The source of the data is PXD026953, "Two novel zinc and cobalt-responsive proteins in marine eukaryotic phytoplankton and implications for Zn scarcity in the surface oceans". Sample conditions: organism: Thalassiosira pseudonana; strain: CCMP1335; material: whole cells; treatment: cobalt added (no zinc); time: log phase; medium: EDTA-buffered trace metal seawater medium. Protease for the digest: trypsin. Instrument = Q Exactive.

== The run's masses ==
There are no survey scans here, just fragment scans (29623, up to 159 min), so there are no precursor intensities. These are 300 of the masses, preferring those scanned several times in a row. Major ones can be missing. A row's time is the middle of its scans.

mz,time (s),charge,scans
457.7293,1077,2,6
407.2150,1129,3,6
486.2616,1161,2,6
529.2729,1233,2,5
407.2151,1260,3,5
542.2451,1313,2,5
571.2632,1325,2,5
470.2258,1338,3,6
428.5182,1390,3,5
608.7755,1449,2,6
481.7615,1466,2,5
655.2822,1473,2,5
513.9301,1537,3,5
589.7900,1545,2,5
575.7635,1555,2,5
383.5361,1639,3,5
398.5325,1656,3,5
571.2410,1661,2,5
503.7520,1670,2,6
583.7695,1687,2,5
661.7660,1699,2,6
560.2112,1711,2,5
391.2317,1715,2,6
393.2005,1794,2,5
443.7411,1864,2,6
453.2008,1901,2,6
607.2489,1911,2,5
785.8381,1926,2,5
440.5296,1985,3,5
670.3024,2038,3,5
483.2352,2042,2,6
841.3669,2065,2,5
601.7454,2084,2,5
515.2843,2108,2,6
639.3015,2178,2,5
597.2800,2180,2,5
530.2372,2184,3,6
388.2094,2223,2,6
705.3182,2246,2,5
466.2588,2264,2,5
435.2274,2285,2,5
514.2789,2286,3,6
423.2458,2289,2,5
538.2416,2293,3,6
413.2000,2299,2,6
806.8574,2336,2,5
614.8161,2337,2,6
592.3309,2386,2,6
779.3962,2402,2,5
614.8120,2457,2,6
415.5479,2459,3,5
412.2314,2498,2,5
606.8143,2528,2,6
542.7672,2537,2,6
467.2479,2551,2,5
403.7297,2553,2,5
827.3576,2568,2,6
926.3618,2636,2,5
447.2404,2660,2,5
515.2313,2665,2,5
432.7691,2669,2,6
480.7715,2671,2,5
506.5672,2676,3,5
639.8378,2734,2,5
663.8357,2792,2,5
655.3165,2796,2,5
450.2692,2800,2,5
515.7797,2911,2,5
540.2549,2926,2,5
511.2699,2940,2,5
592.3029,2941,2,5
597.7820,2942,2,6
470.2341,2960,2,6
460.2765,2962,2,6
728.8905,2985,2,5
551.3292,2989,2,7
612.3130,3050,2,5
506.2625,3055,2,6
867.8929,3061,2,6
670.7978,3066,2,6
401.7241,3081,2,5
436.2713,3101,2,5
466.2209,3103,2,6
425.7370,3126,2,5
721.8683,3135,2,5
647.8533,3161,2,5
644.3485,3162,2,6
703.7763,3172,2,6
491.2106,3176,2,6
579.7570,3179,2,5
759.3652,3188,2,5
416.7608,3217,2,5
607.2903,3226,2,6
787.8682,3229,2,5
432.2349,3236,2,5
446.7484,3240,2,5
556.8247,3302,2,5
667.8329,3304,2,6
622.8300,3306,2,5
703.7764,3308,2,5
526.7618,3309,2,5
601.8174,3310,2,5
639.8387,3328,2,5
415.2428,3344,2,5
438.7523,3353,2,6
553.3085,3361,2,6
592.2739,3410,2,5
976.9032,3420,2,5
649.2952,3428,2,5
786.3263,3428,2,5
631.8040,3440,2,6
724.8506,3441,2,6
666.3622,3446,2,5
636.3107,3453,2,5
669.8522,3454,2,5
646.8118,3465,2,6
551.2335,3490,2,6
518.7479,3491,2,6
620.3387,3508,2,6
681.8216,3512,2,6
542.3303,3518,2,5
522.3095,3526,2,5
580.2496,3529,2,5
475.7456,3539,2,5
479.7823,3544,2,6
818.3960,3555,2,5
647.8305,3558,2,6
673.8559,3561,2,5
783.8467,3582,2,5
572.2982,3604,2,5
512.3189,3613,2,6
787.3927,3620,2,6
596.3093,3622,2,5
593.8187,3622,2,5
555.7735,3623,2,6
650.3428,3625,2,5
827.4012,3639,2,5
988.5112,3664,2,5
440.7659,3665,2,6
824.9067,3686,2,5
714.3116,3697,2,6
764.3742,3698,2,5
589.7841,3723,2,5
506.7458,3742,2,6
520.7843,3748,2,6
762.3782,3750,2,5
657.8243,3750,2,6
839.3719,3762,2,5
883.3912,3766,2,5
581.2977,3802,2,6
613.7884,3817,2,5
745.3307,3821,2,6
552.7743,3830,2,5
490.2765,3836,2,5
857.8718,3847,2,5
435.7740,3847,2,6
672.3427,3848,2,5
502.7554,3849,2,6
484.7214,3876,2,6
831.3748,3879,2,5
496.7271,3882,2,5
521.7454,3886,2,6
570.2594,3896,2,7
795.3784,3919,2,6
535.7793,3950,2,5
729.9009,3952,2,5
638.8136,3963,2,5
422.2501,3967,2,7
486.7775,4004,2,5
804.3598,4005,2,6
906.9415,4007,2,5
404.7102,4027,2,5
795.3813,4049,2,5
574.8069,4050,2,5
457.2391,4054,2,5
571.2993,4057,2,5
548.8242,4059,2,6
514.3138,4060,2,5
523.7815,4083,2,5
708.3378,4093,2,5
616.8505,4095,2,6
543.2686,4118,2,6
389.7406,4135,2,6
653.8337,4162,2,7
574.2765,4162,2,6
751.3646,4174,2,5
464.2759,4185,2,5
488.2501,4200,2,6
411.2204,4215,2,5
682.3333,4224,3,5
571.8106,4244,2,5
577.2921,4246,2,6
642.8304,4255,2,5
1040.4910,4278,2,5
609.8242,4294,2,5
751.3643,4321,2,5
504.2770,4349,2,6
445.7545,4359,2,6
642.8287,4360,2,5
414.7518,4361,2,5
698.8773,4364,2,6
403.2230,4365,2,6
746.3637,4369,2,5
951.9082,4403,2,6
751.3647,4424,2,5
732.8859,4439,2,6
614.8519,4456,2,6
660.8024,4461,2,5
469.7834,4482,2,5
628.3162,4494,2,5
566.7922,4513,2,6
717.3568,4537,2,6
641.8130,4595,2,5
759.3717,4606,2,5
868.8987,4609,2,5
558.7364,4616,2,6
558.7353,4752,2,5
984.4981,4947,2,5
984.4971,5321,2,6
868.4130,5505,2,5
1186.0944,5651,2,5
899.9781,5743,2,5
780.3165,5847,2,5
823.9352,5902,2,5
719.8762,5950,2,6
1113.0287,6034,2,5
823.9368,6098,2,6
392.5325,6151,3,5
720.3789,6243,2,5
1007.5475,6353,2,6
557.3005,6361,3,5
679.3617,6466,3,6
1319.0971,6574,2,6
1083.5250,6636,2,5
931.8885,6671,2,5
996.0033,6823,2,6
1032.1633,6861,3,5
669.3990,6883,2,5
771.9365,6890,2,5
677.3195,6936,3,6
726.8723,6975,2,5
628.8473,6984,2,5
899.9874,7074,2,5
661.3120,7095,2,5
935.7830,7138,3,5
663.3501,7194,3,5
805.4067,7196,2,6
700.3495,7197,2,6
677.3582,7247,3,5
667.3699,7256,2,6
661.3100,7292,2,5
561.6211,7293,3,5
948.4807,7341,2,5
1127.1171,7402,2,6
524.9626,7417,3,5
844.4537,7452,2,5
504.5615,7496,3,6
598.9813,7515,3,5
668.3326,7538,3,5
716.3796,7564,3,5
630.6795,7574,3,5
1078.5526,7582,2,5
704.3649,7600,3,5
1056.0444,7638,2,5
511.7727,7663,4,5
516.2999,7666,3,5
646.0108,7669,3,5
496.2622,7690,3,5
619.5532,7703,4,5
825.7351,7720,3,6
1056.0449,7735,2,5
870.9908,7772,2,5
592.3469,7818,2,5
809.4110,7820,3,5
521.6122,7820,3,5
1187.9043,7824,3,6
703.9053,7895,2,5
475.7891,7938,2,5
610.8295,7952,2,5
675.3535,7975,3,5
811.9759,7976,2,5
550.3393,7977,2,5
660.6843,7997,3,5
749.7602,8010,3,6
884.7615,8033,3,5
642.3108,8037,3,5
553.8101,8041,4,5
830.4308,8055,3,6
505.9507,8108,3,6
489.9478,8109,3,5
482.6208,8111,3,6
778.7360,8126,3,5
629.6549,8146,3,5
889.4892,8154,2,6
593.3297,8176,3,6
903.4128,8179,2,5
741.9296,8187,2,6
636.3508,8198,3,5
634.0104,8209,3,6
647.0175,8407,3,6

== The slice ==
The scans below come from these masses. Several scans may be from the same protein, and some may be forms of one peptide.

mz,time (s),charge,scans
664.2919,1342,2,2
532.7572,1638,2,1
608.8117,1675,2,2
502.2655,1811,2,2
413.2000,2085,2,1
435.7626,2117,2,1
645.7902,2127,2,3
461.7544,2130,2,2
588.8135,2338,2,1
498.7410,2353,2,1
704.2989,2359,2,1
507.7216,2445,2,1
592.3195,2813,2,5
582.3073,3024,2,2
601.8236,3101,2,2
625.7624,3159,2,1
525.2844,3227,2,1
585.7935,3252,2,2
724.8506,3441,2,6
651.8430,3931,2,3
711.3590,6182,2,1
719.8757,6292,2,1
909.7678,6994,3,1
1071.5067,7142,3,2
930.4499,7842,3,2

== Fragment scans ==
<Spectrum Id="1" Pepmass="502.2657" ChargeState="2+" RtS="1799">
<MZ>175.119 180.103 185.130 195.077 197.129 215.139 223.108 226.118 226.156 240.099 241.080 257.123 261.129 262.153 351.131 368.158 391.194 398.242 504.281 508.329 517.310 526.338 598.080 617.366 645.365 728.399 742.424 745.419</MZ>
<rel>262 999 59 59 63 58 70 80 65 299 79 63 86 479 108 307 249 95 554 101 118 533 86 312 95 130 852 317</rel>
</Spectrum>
Sequence: EQQIIESR selected as M+1, 99%
Assigned peaks:
- 175.119: y1
- 240.099: b2-H2O
- 241.080: b2-NH3
- 257.123: internal QQ
- 262.153: y2
- 368.158: b3-H2O
- 391.194: y3
- 504.281: y4
- 617.366: y5
- 728.399: y6-NH3
- 745.419: y6

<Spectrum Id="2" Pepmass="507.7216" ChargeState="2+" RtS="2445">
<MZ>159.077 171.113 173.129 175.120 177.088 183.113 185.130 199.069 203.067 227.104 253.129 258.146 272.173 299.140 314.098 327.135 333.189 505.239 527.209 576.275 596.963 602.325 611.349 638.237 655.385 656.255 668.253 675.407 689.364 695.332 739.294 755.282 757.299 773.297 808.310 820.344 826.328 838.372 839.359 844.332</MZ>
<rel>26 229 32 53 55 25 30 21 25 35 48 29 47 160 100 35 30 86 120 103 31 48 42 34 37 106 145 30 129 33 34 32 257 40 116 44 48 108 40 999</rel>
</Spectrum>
Sequence: GLSTENVDSA, carrying a sodium ion in place of a proton (+21.982 Da) at an undetermined site, 90%
Assigned peaks:
- 159.077: y2-H2O
- 171.113: b2
- 177.088: y2
- 258.146: b3
- 314.098: y3
- 527.209: y5
- 638.237: y6-H2O
- 656.255: y6
- 739.294: y7-H2O
- 757.299: y7
- 820.344: b8-H2O
- 826.328: y8-H2O
- 844.332: y8

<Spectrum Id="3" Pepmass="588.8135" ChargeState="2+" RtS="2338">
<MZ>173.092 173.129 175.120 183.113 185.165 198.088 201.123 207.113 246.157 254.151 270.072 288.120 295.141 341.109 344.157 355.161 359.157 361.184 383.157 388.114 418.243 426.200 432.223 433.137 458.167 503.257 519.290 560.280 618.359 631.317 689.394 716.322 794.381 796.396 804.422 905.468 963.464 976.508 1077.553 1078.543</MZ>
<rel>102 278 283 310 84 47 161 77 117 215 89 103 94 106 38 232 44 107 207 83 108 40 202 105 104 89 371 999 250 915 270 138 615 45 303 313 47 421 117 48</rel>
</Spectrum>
Sequence: VTATDAVTTAAR, 99%
Assigned peaks:
- 173.092: internal TA
- 173.129: a2
- 175.120: y1
- 183.113: b2-H2O
- 201.123: b2
- 246.157: y2
- 254.151: b3-H2O
- 288.120: internal ATD
- 359.157: internal ATDA
- 418.243: y4
- 519.290: y5
- 618.359: y6
- 689.394: y7
- 804.422: y8
- 905.468: y9
- 976.508: y10
- 1077.553: y11

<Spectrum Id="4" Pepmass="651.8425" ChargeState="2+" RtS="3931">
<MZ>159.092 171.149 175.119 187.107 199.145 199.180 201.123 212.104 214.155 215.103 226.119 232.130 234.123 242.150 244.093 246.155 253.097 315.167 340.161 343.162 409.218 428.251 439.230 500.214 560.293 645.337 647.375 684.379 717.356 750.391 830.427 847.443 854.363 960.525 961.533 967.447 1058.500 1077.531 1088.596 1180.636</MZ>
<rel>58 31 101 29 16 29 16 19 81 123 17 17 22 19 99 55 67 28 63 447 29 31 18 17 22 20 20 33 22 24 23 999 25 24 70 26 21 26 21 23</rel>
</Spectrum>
Sequence: VDQIPNQVFSR, 99%
Assigned peaks:
- 175.119: y1
- 187.107: a2
- 212.104: internal PN
- 214.155: internal QI-CO
- 215.103: b2
- 242.150: internal QI
- 244.093: internal DQ
- 315.167: a3
- 340.161: internal PNQ
- 343.162: b3
- 409.218: y3
- 439.230: internal PNQV
- 750.391: y6
- 847.443: y7
- 960.525: y8
- 1088.596: y9

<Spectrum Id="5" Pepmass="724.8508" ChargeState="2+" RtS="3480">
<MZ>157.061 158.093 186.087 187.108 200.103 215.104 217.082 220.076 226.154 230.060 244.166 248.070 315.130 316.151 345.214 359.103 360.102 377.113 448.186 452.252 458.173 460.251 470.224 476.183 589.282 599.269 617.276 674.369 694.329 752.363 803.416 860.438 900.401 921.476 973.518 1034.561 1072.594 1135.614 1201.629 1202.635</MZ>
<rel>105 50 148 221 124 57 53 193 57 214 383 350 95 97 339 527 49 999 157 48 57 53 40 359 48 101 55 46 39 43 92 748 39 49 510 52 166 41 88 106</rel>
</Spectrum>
Sequence: C[Carbamidomethyl]SEVIGEDTITPK, 99%
Assigned peaks:
- 217.082: internal SE
- 220.076: a2
- 226.154: y2-H2O
- 230.060: b2-H2O
- 244.166: y2
- 248.070: b2
- 316.151: internal SEV
- 345.214: y3
- 359.103: b3-H2O
- 377.113: b3
- 448.186: a4
- 458.173: b4-H2O
- 476.183: b4
- 674.369: y6
- 803.416: y7
- 860.438: y8
- 973.518: y9
- 1072.594: y10
- 1201.629: y11
- 1202.635: y11 iso1

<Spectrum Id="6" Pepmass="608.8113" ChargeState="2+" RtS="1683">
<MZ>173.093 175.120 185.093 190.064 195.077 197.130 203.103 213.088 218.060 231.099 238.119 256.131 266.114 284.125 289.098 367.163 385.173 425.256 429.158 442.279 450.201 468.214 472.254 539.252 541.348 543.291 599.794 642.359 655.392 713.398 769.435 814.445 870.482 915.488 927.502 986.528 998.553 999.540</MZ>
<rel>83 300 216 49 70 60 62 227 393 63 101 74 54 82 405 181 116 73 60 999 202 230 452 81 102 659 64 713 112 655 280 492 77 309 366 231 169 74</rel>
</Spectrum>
Sequence: ETATTAVAPAER, 99%
Assigned peaks:
- 173.093: internal TA
- 175.120: y1
- 203.103: a2
- 213.088: b2-H2O
- 231.099: b2
- 284.125: b3-H2O
- 385.173: b4-H2O
- 472.254: y4
- 543.291: y5
- 642.359: y6
- 713.398: y7
- 814.445: y8
- 915.488: y9
- 986.528: y10
Further peaks fit a co-eluting peptide: C[Carbamidomethyl]GAGTNNVPVAR, charge 2, m/z 608.30; its peaks: b2 218.060, b3 289.098, y4 442.279, y5 541.348, y6 655.392, y7 769.435, y8 870.482, y9 927.502

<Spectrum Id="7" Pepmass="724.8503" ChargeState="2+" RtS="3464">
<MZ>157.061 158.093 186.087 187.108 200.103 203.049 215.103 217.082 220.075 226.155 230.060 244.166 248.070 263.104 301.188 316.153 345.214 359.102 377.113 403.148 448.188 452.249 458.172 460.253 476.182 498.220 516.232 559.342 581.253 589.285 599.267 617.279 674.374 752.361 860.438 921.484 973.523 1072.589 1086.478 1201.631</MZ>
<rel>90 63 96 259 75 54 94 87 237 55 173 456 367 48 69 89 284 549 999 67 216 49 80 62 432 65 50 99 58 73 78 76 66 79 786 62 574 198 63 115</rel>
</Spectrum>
Same precursor as scan 5 and at about the same time. Recurring here: scan 5's b4, y2, y3, y6, y8, y9, y10 and y11.
Sequence: C[Carbamidomethyl]SEVIGEDTITPK, 99%
Assigned peaks:
- 217.082: internal SE
- 220.075: a2
- 226.155: y2-H2O
- 230.060: b2-H2O
- 244.166: y2
- 248.070: b2
- 316.153: internal SEV
- 345.214: y3
- 359.102: b3-H2O
- 377.113: b3
- 403.148: internal GEDT
- 448.188: a4
- 458.172: b4-H2O
- 476.182: b4
- 559.342: y5
- 674.374: y6
- 860.438: y8
- 973.523: y9
- 1072.589: y10
- 1086.478: b10-H2O
- 1201.631: y11

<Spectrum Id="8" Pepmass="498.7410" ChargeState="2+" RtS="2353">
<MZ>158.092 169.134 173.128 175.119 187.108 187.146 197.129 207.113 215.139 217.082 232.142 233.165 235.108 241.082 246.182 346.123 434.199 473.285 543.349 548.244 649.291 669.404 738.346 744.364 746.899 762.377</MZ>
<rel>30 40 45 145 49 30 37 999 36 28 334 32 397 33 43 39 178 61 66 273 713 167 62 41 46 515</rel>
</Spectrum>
Sequence: SFITNSDGR, 99%
Assigned peaks:
- 158.092: y1-NH3
- 175.119: y1
- 187.146: internal IT-CO
- 197.129: internal IT-H2O
- 207.113: a2
- 215.139: internal IT
- 232.142: y2
- 235.108: b2
- 434.199: y4
- 548.244: y5
- 649.291: y6
- 744.364: y7-H2O
- 762.377: y7

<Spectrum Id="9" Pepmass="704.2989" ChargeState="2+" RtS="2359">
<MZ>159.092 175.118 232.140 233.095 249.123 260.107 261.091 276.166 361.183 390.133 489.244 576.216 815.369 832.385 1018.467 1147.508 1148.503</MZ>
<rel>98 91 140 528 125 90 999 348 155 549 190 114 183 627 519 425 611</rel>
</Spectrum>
Sequence: MEEWQSQQEGR, 99%
Assigned peaks:
- 159.092: immonium W
- 175.118: y1
- 232.140: y2
- 233.095: a2
- 261.091: b2
- 361.183: y3
- 390.133: b3
- 489.244: y4
- 576.216: b4
- 815.369: y7-NH3
- 832.385: y7
- 1018.467: y8
- 1147.508: y9

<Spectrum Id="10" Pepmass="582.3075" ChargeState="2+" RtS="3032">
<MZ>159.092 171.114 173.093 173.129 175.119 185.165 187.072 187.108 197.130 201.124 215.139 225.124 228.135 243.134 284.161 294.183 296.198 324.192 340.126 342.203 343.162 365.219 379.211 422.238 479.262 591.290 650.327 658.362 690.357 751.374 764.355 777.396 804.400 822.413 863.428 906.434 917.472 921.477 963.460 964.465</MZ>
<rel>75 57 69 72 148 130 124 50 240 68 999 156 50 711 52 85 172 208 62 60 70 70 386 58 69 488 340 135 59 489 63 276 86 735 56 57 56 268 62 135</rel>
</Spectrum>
Sequence: ELVATGNGGAFK, 99%
Assigned peaks:
- 171.114: internal VA
- 173.093: internal AT
- 215.139: a2
- 225.124: b2-H2O
- 243.134: b2
- 294.183: y2
- 324.192: b3-H2O
- 342.203: b3
- 365.219: y3
- 422.238: y4
- 479.262: y5
- 650.327: y7
- 751.374: y8
- 804.400: y9-H2O
- 822.413: y9
- 921.477: y10

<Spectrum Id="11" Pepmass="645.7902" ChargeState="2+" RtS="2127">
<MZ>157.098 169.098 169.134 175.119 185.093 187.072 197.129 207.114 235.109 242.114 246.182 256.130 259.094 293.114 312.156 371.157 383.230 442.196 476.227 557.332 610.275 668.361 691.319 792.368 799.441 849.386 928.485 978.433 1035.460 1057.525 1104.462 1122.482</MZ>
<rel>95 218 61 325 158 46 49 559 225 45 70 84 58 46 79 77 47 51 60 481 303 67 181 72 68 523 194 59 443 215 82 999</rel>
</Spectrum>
Sequence: APSGEGTNTWDR, 99%
Assigned peaks:
- 157.098: internal PS-CO
- 169.098: b2
- 175.119: y1
- 185.093: internal PS
- 187.072: internal GE
- 242.114: internal PSG
- 256.130: b3
- 371.157: internal PSGE
- 442.196: b5
- 476.227: y3
- 610.275: y11²⁺
- 691.319: y5
- 792.368: y6
- 849.386: y7
- 978.433: y8
- 1035.460: y9
- 1122.482: y10

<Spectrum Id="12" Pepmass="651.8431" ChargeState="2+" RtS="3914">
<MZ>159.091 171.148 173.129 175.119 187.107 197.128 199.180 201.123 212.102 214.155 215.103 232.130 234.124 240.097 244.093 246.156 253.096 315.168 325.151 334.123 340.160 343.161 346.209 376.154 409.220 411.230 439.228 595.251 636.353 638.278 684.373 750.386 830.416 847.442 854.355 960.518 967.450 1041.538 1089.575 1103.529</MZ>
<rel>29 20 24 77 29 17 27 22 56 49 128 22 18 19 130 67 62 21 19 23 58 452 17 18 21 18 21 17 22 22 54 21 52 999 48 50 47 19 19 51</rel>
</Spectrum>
The same precursor as scan 4 and at about the same time. Recurring here: scan 4's b2, b3, y1, y3, y6, y7 and y8.
Sequence: VDQIPNQVFSR, 99%
Assigned peaks:
- 175.119: y1
- 187.107: a2
- 212.102: internal PN
- 215.103: b2
- 244.093: internal DQ
- 315.168: a3
- 325.151: b3-H2O
- 340.160: internal PNQ
- 343.161: b3
- 409.220: y3
- 439.228: internal PNQV
- 636.353: y5
- 750.386: y6
- 830.416: y7-NH3
- 847.442: y7
- 960.518: y8
- 1041.538: b9

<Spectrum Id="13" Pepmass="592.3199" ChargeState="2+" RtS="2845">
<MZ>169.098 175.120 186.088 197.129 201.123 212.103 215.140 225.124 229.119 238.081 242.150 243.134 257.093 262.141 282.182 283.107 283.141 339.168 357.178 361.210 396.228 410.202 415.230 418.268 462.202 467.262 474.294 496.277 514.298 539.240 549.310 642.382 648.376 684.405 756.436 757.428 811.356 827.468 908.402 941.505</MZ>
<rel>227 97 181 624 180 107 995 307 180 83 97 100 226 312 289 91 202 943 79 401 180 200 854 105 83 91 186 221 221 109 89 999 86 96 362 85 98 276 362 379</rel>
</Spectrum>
Sequence: ELNANPAIVDK, 99%
Assigned peaks:
- 169.098: internal PA
- 186.088: internal NA
- 212.103: internal NP
- 215.140: a2
- 225.124: b2-H2O
- 243.134: b2
- 262.141: y2
- 282.182: internal PAI
- 283.141: internal ANP
- 339.168: b3-H2O
- 357.178: b3
- 361.210: y3
- 396.228: internal NPAI
- 410.202: b4-H2O
- 474.294: y4
- 496.277: internal PAIVD
- 642.382: y6
- 756.436: y7
- 827.468: y8
- 941.505: y9

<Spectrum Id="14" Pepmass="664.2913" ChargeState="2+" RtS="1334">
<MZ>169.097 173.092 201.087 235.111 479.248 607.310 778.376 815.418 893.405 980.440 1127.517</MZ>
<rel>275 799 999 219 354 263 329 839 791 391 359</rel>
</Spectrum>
Sequence: AEFSDGNGASSSAK, 90%
Assigned peaks:
- 173.092: a2
- 201.087: b2
- 235.111: internal FS
- 479.248: y5
- 607.310: y7
- 778.376: y9
- 893.405: y10
- 980.440: y11
- 1127.517: y12

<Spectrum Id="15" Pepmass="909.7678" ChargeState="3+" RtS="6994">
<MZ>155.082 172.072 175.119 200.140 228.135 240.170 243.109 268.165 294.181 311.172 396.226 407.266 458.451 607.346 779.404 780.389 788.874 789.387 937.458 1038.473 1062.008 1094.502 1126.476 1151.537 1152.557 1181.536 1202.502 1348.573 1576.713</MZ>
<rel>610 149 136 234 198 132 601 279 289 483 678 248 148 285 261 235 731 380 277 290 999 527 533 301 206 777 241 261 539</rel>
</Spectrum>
Sequence: GGVTGYDM[Oxidation]AVALPGLQSGEEGDAELFK, 90%
Assigned peaks:
- 268.165: internal LPG
- 294.181: y2
- 396.226: internal PGLQ
- 407.266: y3
- 607.346: y5
- 779.404: y7
- 788.874: y15²⁺
- 1038.473: b11
- 1094.502: y10
- 1151.537: b12
- 1181.536: y11

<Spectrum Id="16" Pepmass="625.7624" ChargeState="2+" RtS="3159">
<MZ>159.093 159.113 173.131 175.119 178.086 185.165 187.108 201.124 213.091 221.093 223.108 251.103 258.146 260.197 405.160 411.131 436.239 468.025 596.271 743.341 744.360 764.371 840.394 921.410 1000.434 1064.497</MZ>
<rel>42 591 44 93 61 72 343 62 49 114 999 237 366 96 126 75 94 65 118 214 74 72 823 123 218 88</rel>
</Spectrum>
Sequence: SYC[Carbamidomethyl]PFC[Carbamidomethyl]TSTK, 99%
Assigned peaks:
- 223.108: a2
- 251.103: b2
- 405.160: internal C[Carbamidomethyl]PF
- 411.131: b3
- 436.239: y4
- 596.271: y5
- 743.341: y6
- 840.394: y7
- 1000.434: y8

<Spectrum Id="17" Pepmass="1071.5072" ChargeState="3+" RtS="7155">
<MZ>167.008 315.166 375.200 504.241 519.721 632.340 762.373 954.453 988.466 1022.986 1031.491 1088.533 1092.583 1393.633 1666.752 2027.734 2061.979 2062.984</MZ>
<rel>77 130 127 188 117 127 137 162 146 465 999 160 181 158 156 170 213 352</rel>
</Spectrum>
Compared with scan 15, the neutral mass is about 485.22 Da heavier. Moved by the same mass, divided by the ion's charge: scan 15's y5 to 1092.583 (y9 here), y11 to 1666.752 (y15 here), y15²⁺ to 1031.491 (y19²⁺ here).
Sequence: GGVTGYDM[Oxidation]AVALPGLQSGEEGDAELFKENNK, 90%
Assigned peaks:
- 315.166: b4
- 375.200: y3
- 504.241: y4
- 632.340: y5
- 762.373: y6-NH3
- 954.453: y17²⁺
- 1022.986: y19-NH3²⁺
- 1031.491: y19²⁺
- 1092.583: y9
- 1666.752: y15
- 2061.979: y19
- 2062.984: y19 iso1

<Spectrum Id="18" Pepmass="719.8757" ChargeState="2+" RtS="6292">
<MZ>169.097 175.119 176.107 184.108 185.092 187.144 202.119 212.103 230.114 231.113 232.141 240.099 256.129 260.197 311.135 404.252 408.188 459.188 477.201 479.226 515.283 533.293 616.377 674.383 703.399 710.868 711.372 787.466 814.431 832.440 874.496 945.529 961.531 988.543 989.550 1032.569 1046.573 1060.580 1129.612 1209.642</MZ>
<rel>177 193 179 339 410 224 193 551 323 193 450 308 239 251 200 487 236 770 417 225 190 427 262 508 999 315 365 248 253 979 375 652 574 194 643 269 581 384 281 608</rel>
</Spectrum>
Sequence: QTYTLEGIEGSLK, 99%
Assigned peaks:
- 202.119: a2
- 212.103: b2-H2O
- 230.114: b2
- 260.197: y2
- 404.252: y4
- 477.201: b4-NH3
- 515.283: y5-H2O
- 533.293: y5
- 703.399: y7
- 710.868: p-H2O²⁺
- 711.372: p-H2O²⁺ iso1
- 814.431: y8-H2O
- 832.440: y8
- 945.529: y9
- 1046.573: y10
- 1209.642: y11

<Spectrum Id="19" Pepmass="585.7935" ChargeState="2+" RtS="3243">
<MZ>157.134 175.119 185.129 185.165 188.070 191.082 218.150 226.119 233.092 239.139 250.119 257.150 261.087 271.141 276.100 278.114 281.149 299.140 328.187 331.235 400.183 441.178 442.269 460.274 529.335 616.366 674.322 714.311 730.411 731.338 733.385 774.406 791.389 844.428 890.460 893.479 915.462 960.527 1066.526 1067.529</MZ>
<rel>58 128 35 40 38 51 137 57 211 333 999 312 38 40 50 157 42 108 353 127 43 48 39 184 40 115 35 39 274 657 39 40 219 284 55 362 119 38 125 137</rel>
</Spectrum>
Sequence: NYYNGVEIAK, 99%
Assigned peaks:
- 218.150: y2
- 250.119: a2
- 261.087: b2-NH3
- 271.141: internal NGV
- 278.114: b2
- 331.235: y3
- 400.183: internal NGVE
- 441.178: b3
- 442.269: y4-H2O
- 460.274: y4
- 616.366: y6
- 730.411: y7
- 893.479: y8

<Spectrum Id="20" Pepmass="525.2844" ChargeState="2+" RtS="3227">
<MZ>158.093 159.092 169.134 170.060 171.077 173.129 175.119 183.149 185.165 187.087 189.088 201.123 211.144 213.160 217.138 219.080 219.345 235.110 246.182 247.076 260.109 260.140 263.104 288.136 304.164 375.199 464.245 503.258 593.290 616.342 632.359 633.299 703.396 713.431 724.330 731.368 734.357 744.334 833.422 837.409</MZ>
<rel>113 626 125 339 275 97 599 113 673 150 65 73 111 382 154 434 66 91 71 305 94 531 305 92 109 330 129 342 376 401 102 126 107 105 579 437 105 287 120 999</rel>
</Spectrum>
Sequence: LVIMESTTR, 99%
Assigned peaks:
- 158.093: y1-NH3
- 175.119: y1
- 185.165: a2
- 213.160: b2
- 464.245: y4
- 593.290: y5
- 724.330: y6
- 837.409: y7

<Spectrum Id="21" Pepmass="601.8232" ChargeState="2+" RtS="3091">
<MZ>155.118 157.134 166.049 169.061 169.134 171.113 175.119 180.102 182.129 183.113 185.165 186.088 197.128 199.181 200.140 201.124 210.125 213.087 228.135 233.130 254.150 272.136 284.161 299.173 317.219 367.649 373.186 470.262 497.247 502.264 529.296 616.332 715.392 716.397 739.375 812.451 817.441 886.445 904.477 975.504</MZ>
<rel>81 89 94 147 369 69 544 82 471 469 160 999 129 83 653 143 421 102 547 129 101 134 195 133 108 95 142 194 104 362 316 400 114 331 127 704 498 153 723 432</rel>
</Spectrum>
Sequence: ANLSTLTPTER, 99%
Assigned peaks:
- 169.061: b2-NH3
- 175.119: y1
- 186.088: b2
- 299.173: b3
- 502.264: y4
- 716.397: y6
- 817.441: y7
- 904.477: y8

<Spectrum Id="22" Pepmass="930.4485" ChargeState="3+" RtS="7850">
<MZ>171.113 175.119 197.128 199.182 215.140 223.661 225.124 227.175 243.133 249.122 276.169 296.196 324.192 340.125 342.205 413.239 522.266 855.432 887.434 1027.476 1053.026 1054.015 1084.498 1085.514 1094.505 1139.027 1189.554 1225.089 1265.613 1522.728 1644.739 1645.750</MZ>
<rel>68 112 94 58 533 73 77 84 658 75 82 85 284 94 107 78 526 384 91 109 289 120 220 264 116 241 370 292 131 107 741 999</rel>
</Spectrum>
Sequence: ELVATGNGGAFKPGFQMGGDFSVPSYR, 90%
Assigned peaks:
- 171.113: internal VA
- 175.119: y1
- 197.128: internal VP
- 215.140: a2
- 225.124: b2-H2O
- 243.133: b2
- 276.169: internal FK
- 324.192: b3-H2O
- 342.205: b3
- 413.239: b4
- 522.266: y4
- 855.432: y7
- 887.434: y26³⁺
- 1027.476: y9
- 1084.498: y10
- 1265.613: y25-NH3²⁺
- 1644.739: y15
- 1645.750: y15 iso1

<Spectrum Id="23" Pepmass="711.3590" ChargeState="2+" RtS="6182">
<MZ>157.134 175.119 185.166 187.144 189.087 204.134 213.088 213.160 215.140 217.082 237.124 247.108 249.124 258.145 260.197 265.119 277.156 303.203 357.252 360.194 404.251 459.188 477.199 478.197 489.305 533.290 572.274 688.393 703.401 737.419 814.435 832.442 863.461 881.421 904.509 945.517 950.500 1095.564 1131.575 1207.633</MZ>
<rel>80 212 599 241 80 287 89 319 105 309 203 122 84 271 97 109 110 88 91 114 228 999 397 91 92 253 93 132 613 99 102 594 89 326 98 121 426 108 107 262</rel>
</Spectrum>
Relative to scan 18, the neutral mass is about 17.03 Da lighter. Recurring here: scan 18's y2, y4, y5, y7 and y8. Moved by the same mass: that scan's b2 to 213.088.
Sequence: [Gln->pyro-Glu]-QTYTLEGIEGSLK, 99%
Assigned peaks:
- 187.144: internal TL-CO
- 213.088: b2
- 215.140: internal TL
- 237.124: internal TY-CO
- 247.108: internal TY-H2O
- 258.145: internal GSL
- 260.197: y2
- 265.119: internal TY
- 404.251: y4
- 459.188: b4-H2O
- 477.199: b4
- 533.290: y5
- 572.274: b5-H2O
- 703.401: y7
- 814.435: y8-H2O
- 832.442: y8

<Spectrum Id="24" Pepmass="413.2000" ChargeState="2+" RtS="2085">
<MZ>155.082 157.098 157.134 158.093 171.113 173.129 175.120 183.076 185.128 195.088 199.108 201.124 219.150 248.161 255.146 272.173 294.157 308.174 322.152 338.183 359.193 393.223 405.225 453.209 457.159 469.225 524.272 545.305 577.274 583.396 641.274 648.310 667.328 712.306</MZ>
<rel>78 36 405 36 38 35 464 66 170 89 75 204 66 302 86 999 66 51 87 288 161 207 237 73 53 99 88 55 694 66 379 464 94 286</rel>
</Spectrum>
Sequence: LAGDFM[Oxidation]R, 99%
Assigned peaks:
- 157.134: a2
- 158.093: y1-NH3
- 175.120: y1
- 185.128: b2
- 322.152: y2
- 405.225: y3-CH4SO
- 469.225: y3
- 577.274: y5-CH4SO
- 641.274: y5
- 648.310: y6-CH4SO
- 712.306: y6

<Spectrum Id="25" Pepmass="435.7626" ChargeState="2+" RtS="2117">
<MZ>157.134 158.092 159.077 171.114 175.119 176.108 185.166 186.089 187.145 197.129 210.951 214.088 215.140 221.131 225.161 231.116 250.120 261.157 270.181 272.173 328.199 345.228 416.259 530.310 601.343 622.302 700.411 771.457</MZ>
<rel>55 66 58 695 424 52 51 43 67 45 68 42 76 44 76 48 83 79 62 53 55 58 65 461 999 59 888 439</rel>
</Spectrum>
Sequence: VAVANAGLR, 99%
Assigned peaks:
- 158.092: y1-NH3
- 171.114: b2
- 175.119: y1
- 186.089: internal AN
- 270.181: b3
- 328.199: y3-NH3
- 345.228: y3
- 416.259: y4
- 530.310: y5
- 601.343: y6
- 700.411: y7
- 771.457: y8

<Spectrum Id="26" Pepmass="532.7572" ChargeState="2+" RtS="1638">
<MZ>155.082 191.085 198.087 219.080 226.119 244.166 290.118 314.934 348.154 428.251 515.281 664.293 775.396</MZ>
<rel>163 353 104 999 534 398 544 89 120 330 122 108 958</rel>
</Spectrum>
Sequence: M[Oxidation]AAPYSPSPK, 99%
Assigned peaks:
- 155.082: b2-CH4SO
- 191.085: a2
- 219.080: b2
- 226.119: b3-CH4SO
- 244.166: y2
- 290.118: b3
- 348.154: internal PYS
- 428.251: y4
- 515.281: y5
- 775.396: y7

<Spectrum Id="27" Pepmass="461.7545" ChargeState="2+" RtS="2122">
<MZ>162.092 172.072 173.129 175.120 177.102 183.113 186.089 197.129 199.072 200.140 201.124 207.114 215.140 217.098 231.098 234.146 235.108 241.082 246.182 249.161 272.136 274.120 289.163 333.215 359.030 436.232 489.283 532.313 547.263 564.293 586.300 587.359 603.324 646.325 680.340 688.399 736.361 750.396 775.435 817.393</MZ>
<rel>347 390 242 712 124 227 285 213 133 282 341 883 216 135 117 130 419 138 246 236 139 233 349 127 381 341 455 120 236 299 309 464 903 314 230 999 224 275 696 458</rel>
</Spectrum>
Sequence: FSTGQGVVK, 80%
Assigned peaks:
- 207.114: a2
- 217.098: b2-H2O
- 235.108: b2
- 246.182: y2
- 587.359: y6
- 688.399: y7
- 775.435: y8

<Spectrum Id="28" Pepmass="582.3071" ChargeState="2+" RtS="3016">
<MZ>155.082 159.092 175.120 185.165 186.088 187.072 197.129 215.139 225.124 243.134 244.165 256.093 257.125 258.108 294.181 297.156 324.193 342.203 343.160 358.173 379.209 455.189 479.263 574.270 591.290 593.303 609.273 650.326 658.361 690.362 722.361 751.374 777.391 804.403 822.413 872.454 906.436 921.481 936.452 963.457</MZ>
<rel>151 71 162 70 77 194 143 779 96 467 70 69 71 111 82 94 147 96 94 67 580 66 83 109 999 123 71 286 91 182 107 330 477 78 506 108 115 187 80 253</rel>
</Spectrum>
The same precursor as scan 10 and at about the same time. Recurring here: that scan's b2, b3, y2, y5, y7, y8, y9 and y10.
Sequence: ELVATGNGGAFK, 99%
Assigned peaks:
- 186.088: internal GGA
- 215.139: a2
- 225.124: b2-H2O
- 243.134: b2
- 294.181: y2
- 297.156: y6²⁺
- 324.193: b3-H2O
- 342.203: b3
- 479.263: y5
- 593.303: y6
- 650.326: y7
- 751.374: y8
- 804.403: y9-H2O
- 822.413: y9
- 921.481: y10

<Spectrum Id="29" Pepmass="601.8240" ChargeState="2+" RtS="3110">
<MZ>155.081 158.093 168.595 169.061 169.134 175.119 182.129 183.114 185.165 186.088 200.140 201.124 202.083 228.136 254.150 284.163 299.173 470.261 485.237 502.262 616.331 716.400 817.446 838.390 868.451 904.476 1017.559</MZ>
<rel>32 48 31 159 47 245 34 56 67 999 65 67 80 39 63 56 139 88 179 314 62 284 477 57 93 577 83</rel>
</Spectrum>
The same precursor as scan 21 and at about the same time. The peaks in common include that scan's b2, b3, y1, y4, y6, y7 and y8.
Sequence: ANLSTLTPTER, 99%
Assigned peaks:
- 158.093: a2
- 169.061: b2-NH3
- 175.119: y1
- 183.114: internal LS-H2O
- 186.088: b2
- 200.140: internal NL-CO
- 201.124: internal LS
- 228.136: internal NL
- 299.173: b3
- 485.237: y4-NH3
- 502.262: y4
- 716.400: y6
- 817.446: y7
- 904.476: y8
- 1017.559: y9

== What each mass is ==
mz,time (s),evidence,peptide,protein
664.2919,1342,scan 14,AEFSDGNGASSSAK,Diatom pyrenoid component 2 domain-containing protein (B8BSI9)
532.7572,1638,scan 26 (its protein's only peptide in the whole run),M[Oxidation]AAPYSPSPK,Uncharacterized protein (B8BU72) (rests on one peptide)
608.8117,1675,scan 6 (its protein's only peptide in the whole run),ETATTAVAPAER,Uncharacterized protein (B8BW08) (rests on one peptide)
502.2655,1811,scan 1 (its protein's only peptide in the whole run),EQQIIESR selected as M+1,Uncharacterized protein (B8C5C2) (rests on one peptide)
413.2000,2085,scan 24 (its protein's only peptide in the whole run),LAGDFM[Oxidation]R,RNA helicase (B8C8H3) (rests on one peptide)
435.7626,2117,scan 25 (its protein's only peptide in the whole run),VAVANAGLR,ATP-grasp domain-containing protein (B8BYX2) (rests on one peptide)
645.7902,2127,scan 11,APSGEGTNTWDR,RS20
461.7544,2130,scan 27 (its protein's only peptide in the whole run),FSTGQGVVK (uncertain),"Methylenetetrahydrofolate reductase (B8BVS6), if the peptide is right (rests on one peptide)"
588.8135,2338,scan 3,VTATDAVTTAAR,pyruvate kinase (B8C0J6)
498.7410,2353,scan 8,SFITNSDGR,Parahox neighbor (B8BWT1)
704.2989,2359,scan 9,MEEWQSQQEGR,Diatom pyrenoid component 2 domain-containing protein (B8BSI9)
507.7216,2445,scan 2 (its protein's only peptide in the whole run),"GLSTENVDSA plus a sodium ion in place of a proton (+21.982 Da), site not determined",60S ribosomal protein L31 (B8BUM0) (rests on one peptide)
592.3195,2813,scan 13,ELNANPAIVDK,Uncharacterized protein (B8BXJ7)
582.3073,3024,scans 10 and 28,ELVATGNGGAFK,PsbO
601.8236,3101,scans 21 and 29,ANLSTLTPTER,Parahox neighbor (B8BWT1)
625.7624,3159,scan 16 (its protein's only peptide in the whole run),SYC[Carbamidomethyl]PFC[Carbamidomethyl]TSTK,Glutaredoxin domain-containing protein (B8BTV0) (rests on one peptide)
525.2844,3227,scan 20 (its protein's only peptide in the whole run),LVIMESTTR,rps16 (rests on one peptide)
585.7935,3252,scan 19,NYYNGVEIAK,Diatom pyrenoid component 2 domain-containing protein (B8BSI9)
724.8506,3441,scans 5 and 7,C[Carbamidomethyl]SEVIGEDTITPK,PsbO
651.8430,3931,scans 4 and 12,VDQIPNQVFSR,Diatom pyrenoid component 2 domain-containing protein (B8BSI9)
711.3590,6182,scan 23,[Gln->pyro-Glu]-QTYTLEGIEGSLK,PsbO
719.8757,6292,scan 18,QTYTLEGIEGSLK,PsbO
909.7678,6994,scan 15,GGVTGYDM[Oxidation]AVALPGLQSGEEGDAELFK,PsbO
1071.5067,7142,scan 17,GGVTGYDM[Oxidation]AVALPGLQSGEEGDAELFKENNK,PsbO
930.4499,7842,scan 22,ELVATGNGGAFKPGFQMGGDFSVPSYR,PsbO

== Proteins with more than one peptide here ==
- Scans 4, 9, 12, 14 and 19: 4 peptides of Diatom pyrenoid component 2 domain-containing protein (THAPSDRAFT_21081, B8BSI9, Thalassiosira pseudonana). These scans cover residues 90-103, 198-207 and 428-449 of its 512 residues.
- Scans 5, 7, 10, 15, 17, 18, 22, 23 and 28: 6 peptides of Oxygen-evolving enhancer protein 1 (PsbO, B8C4I5, Thalassiosira pseudonana). These scans cover residues 81-93, 133-145, 182-208 and 219-249 of its 305 residues.
- Scans 8, 21 and 29: 2 peptides of Parahox neighbor (THAPSDRAFT_39767, B8BWT1, Thalassiosira pseudonana). These scans cover residues 126-136 and 258-266 of its 339 residues.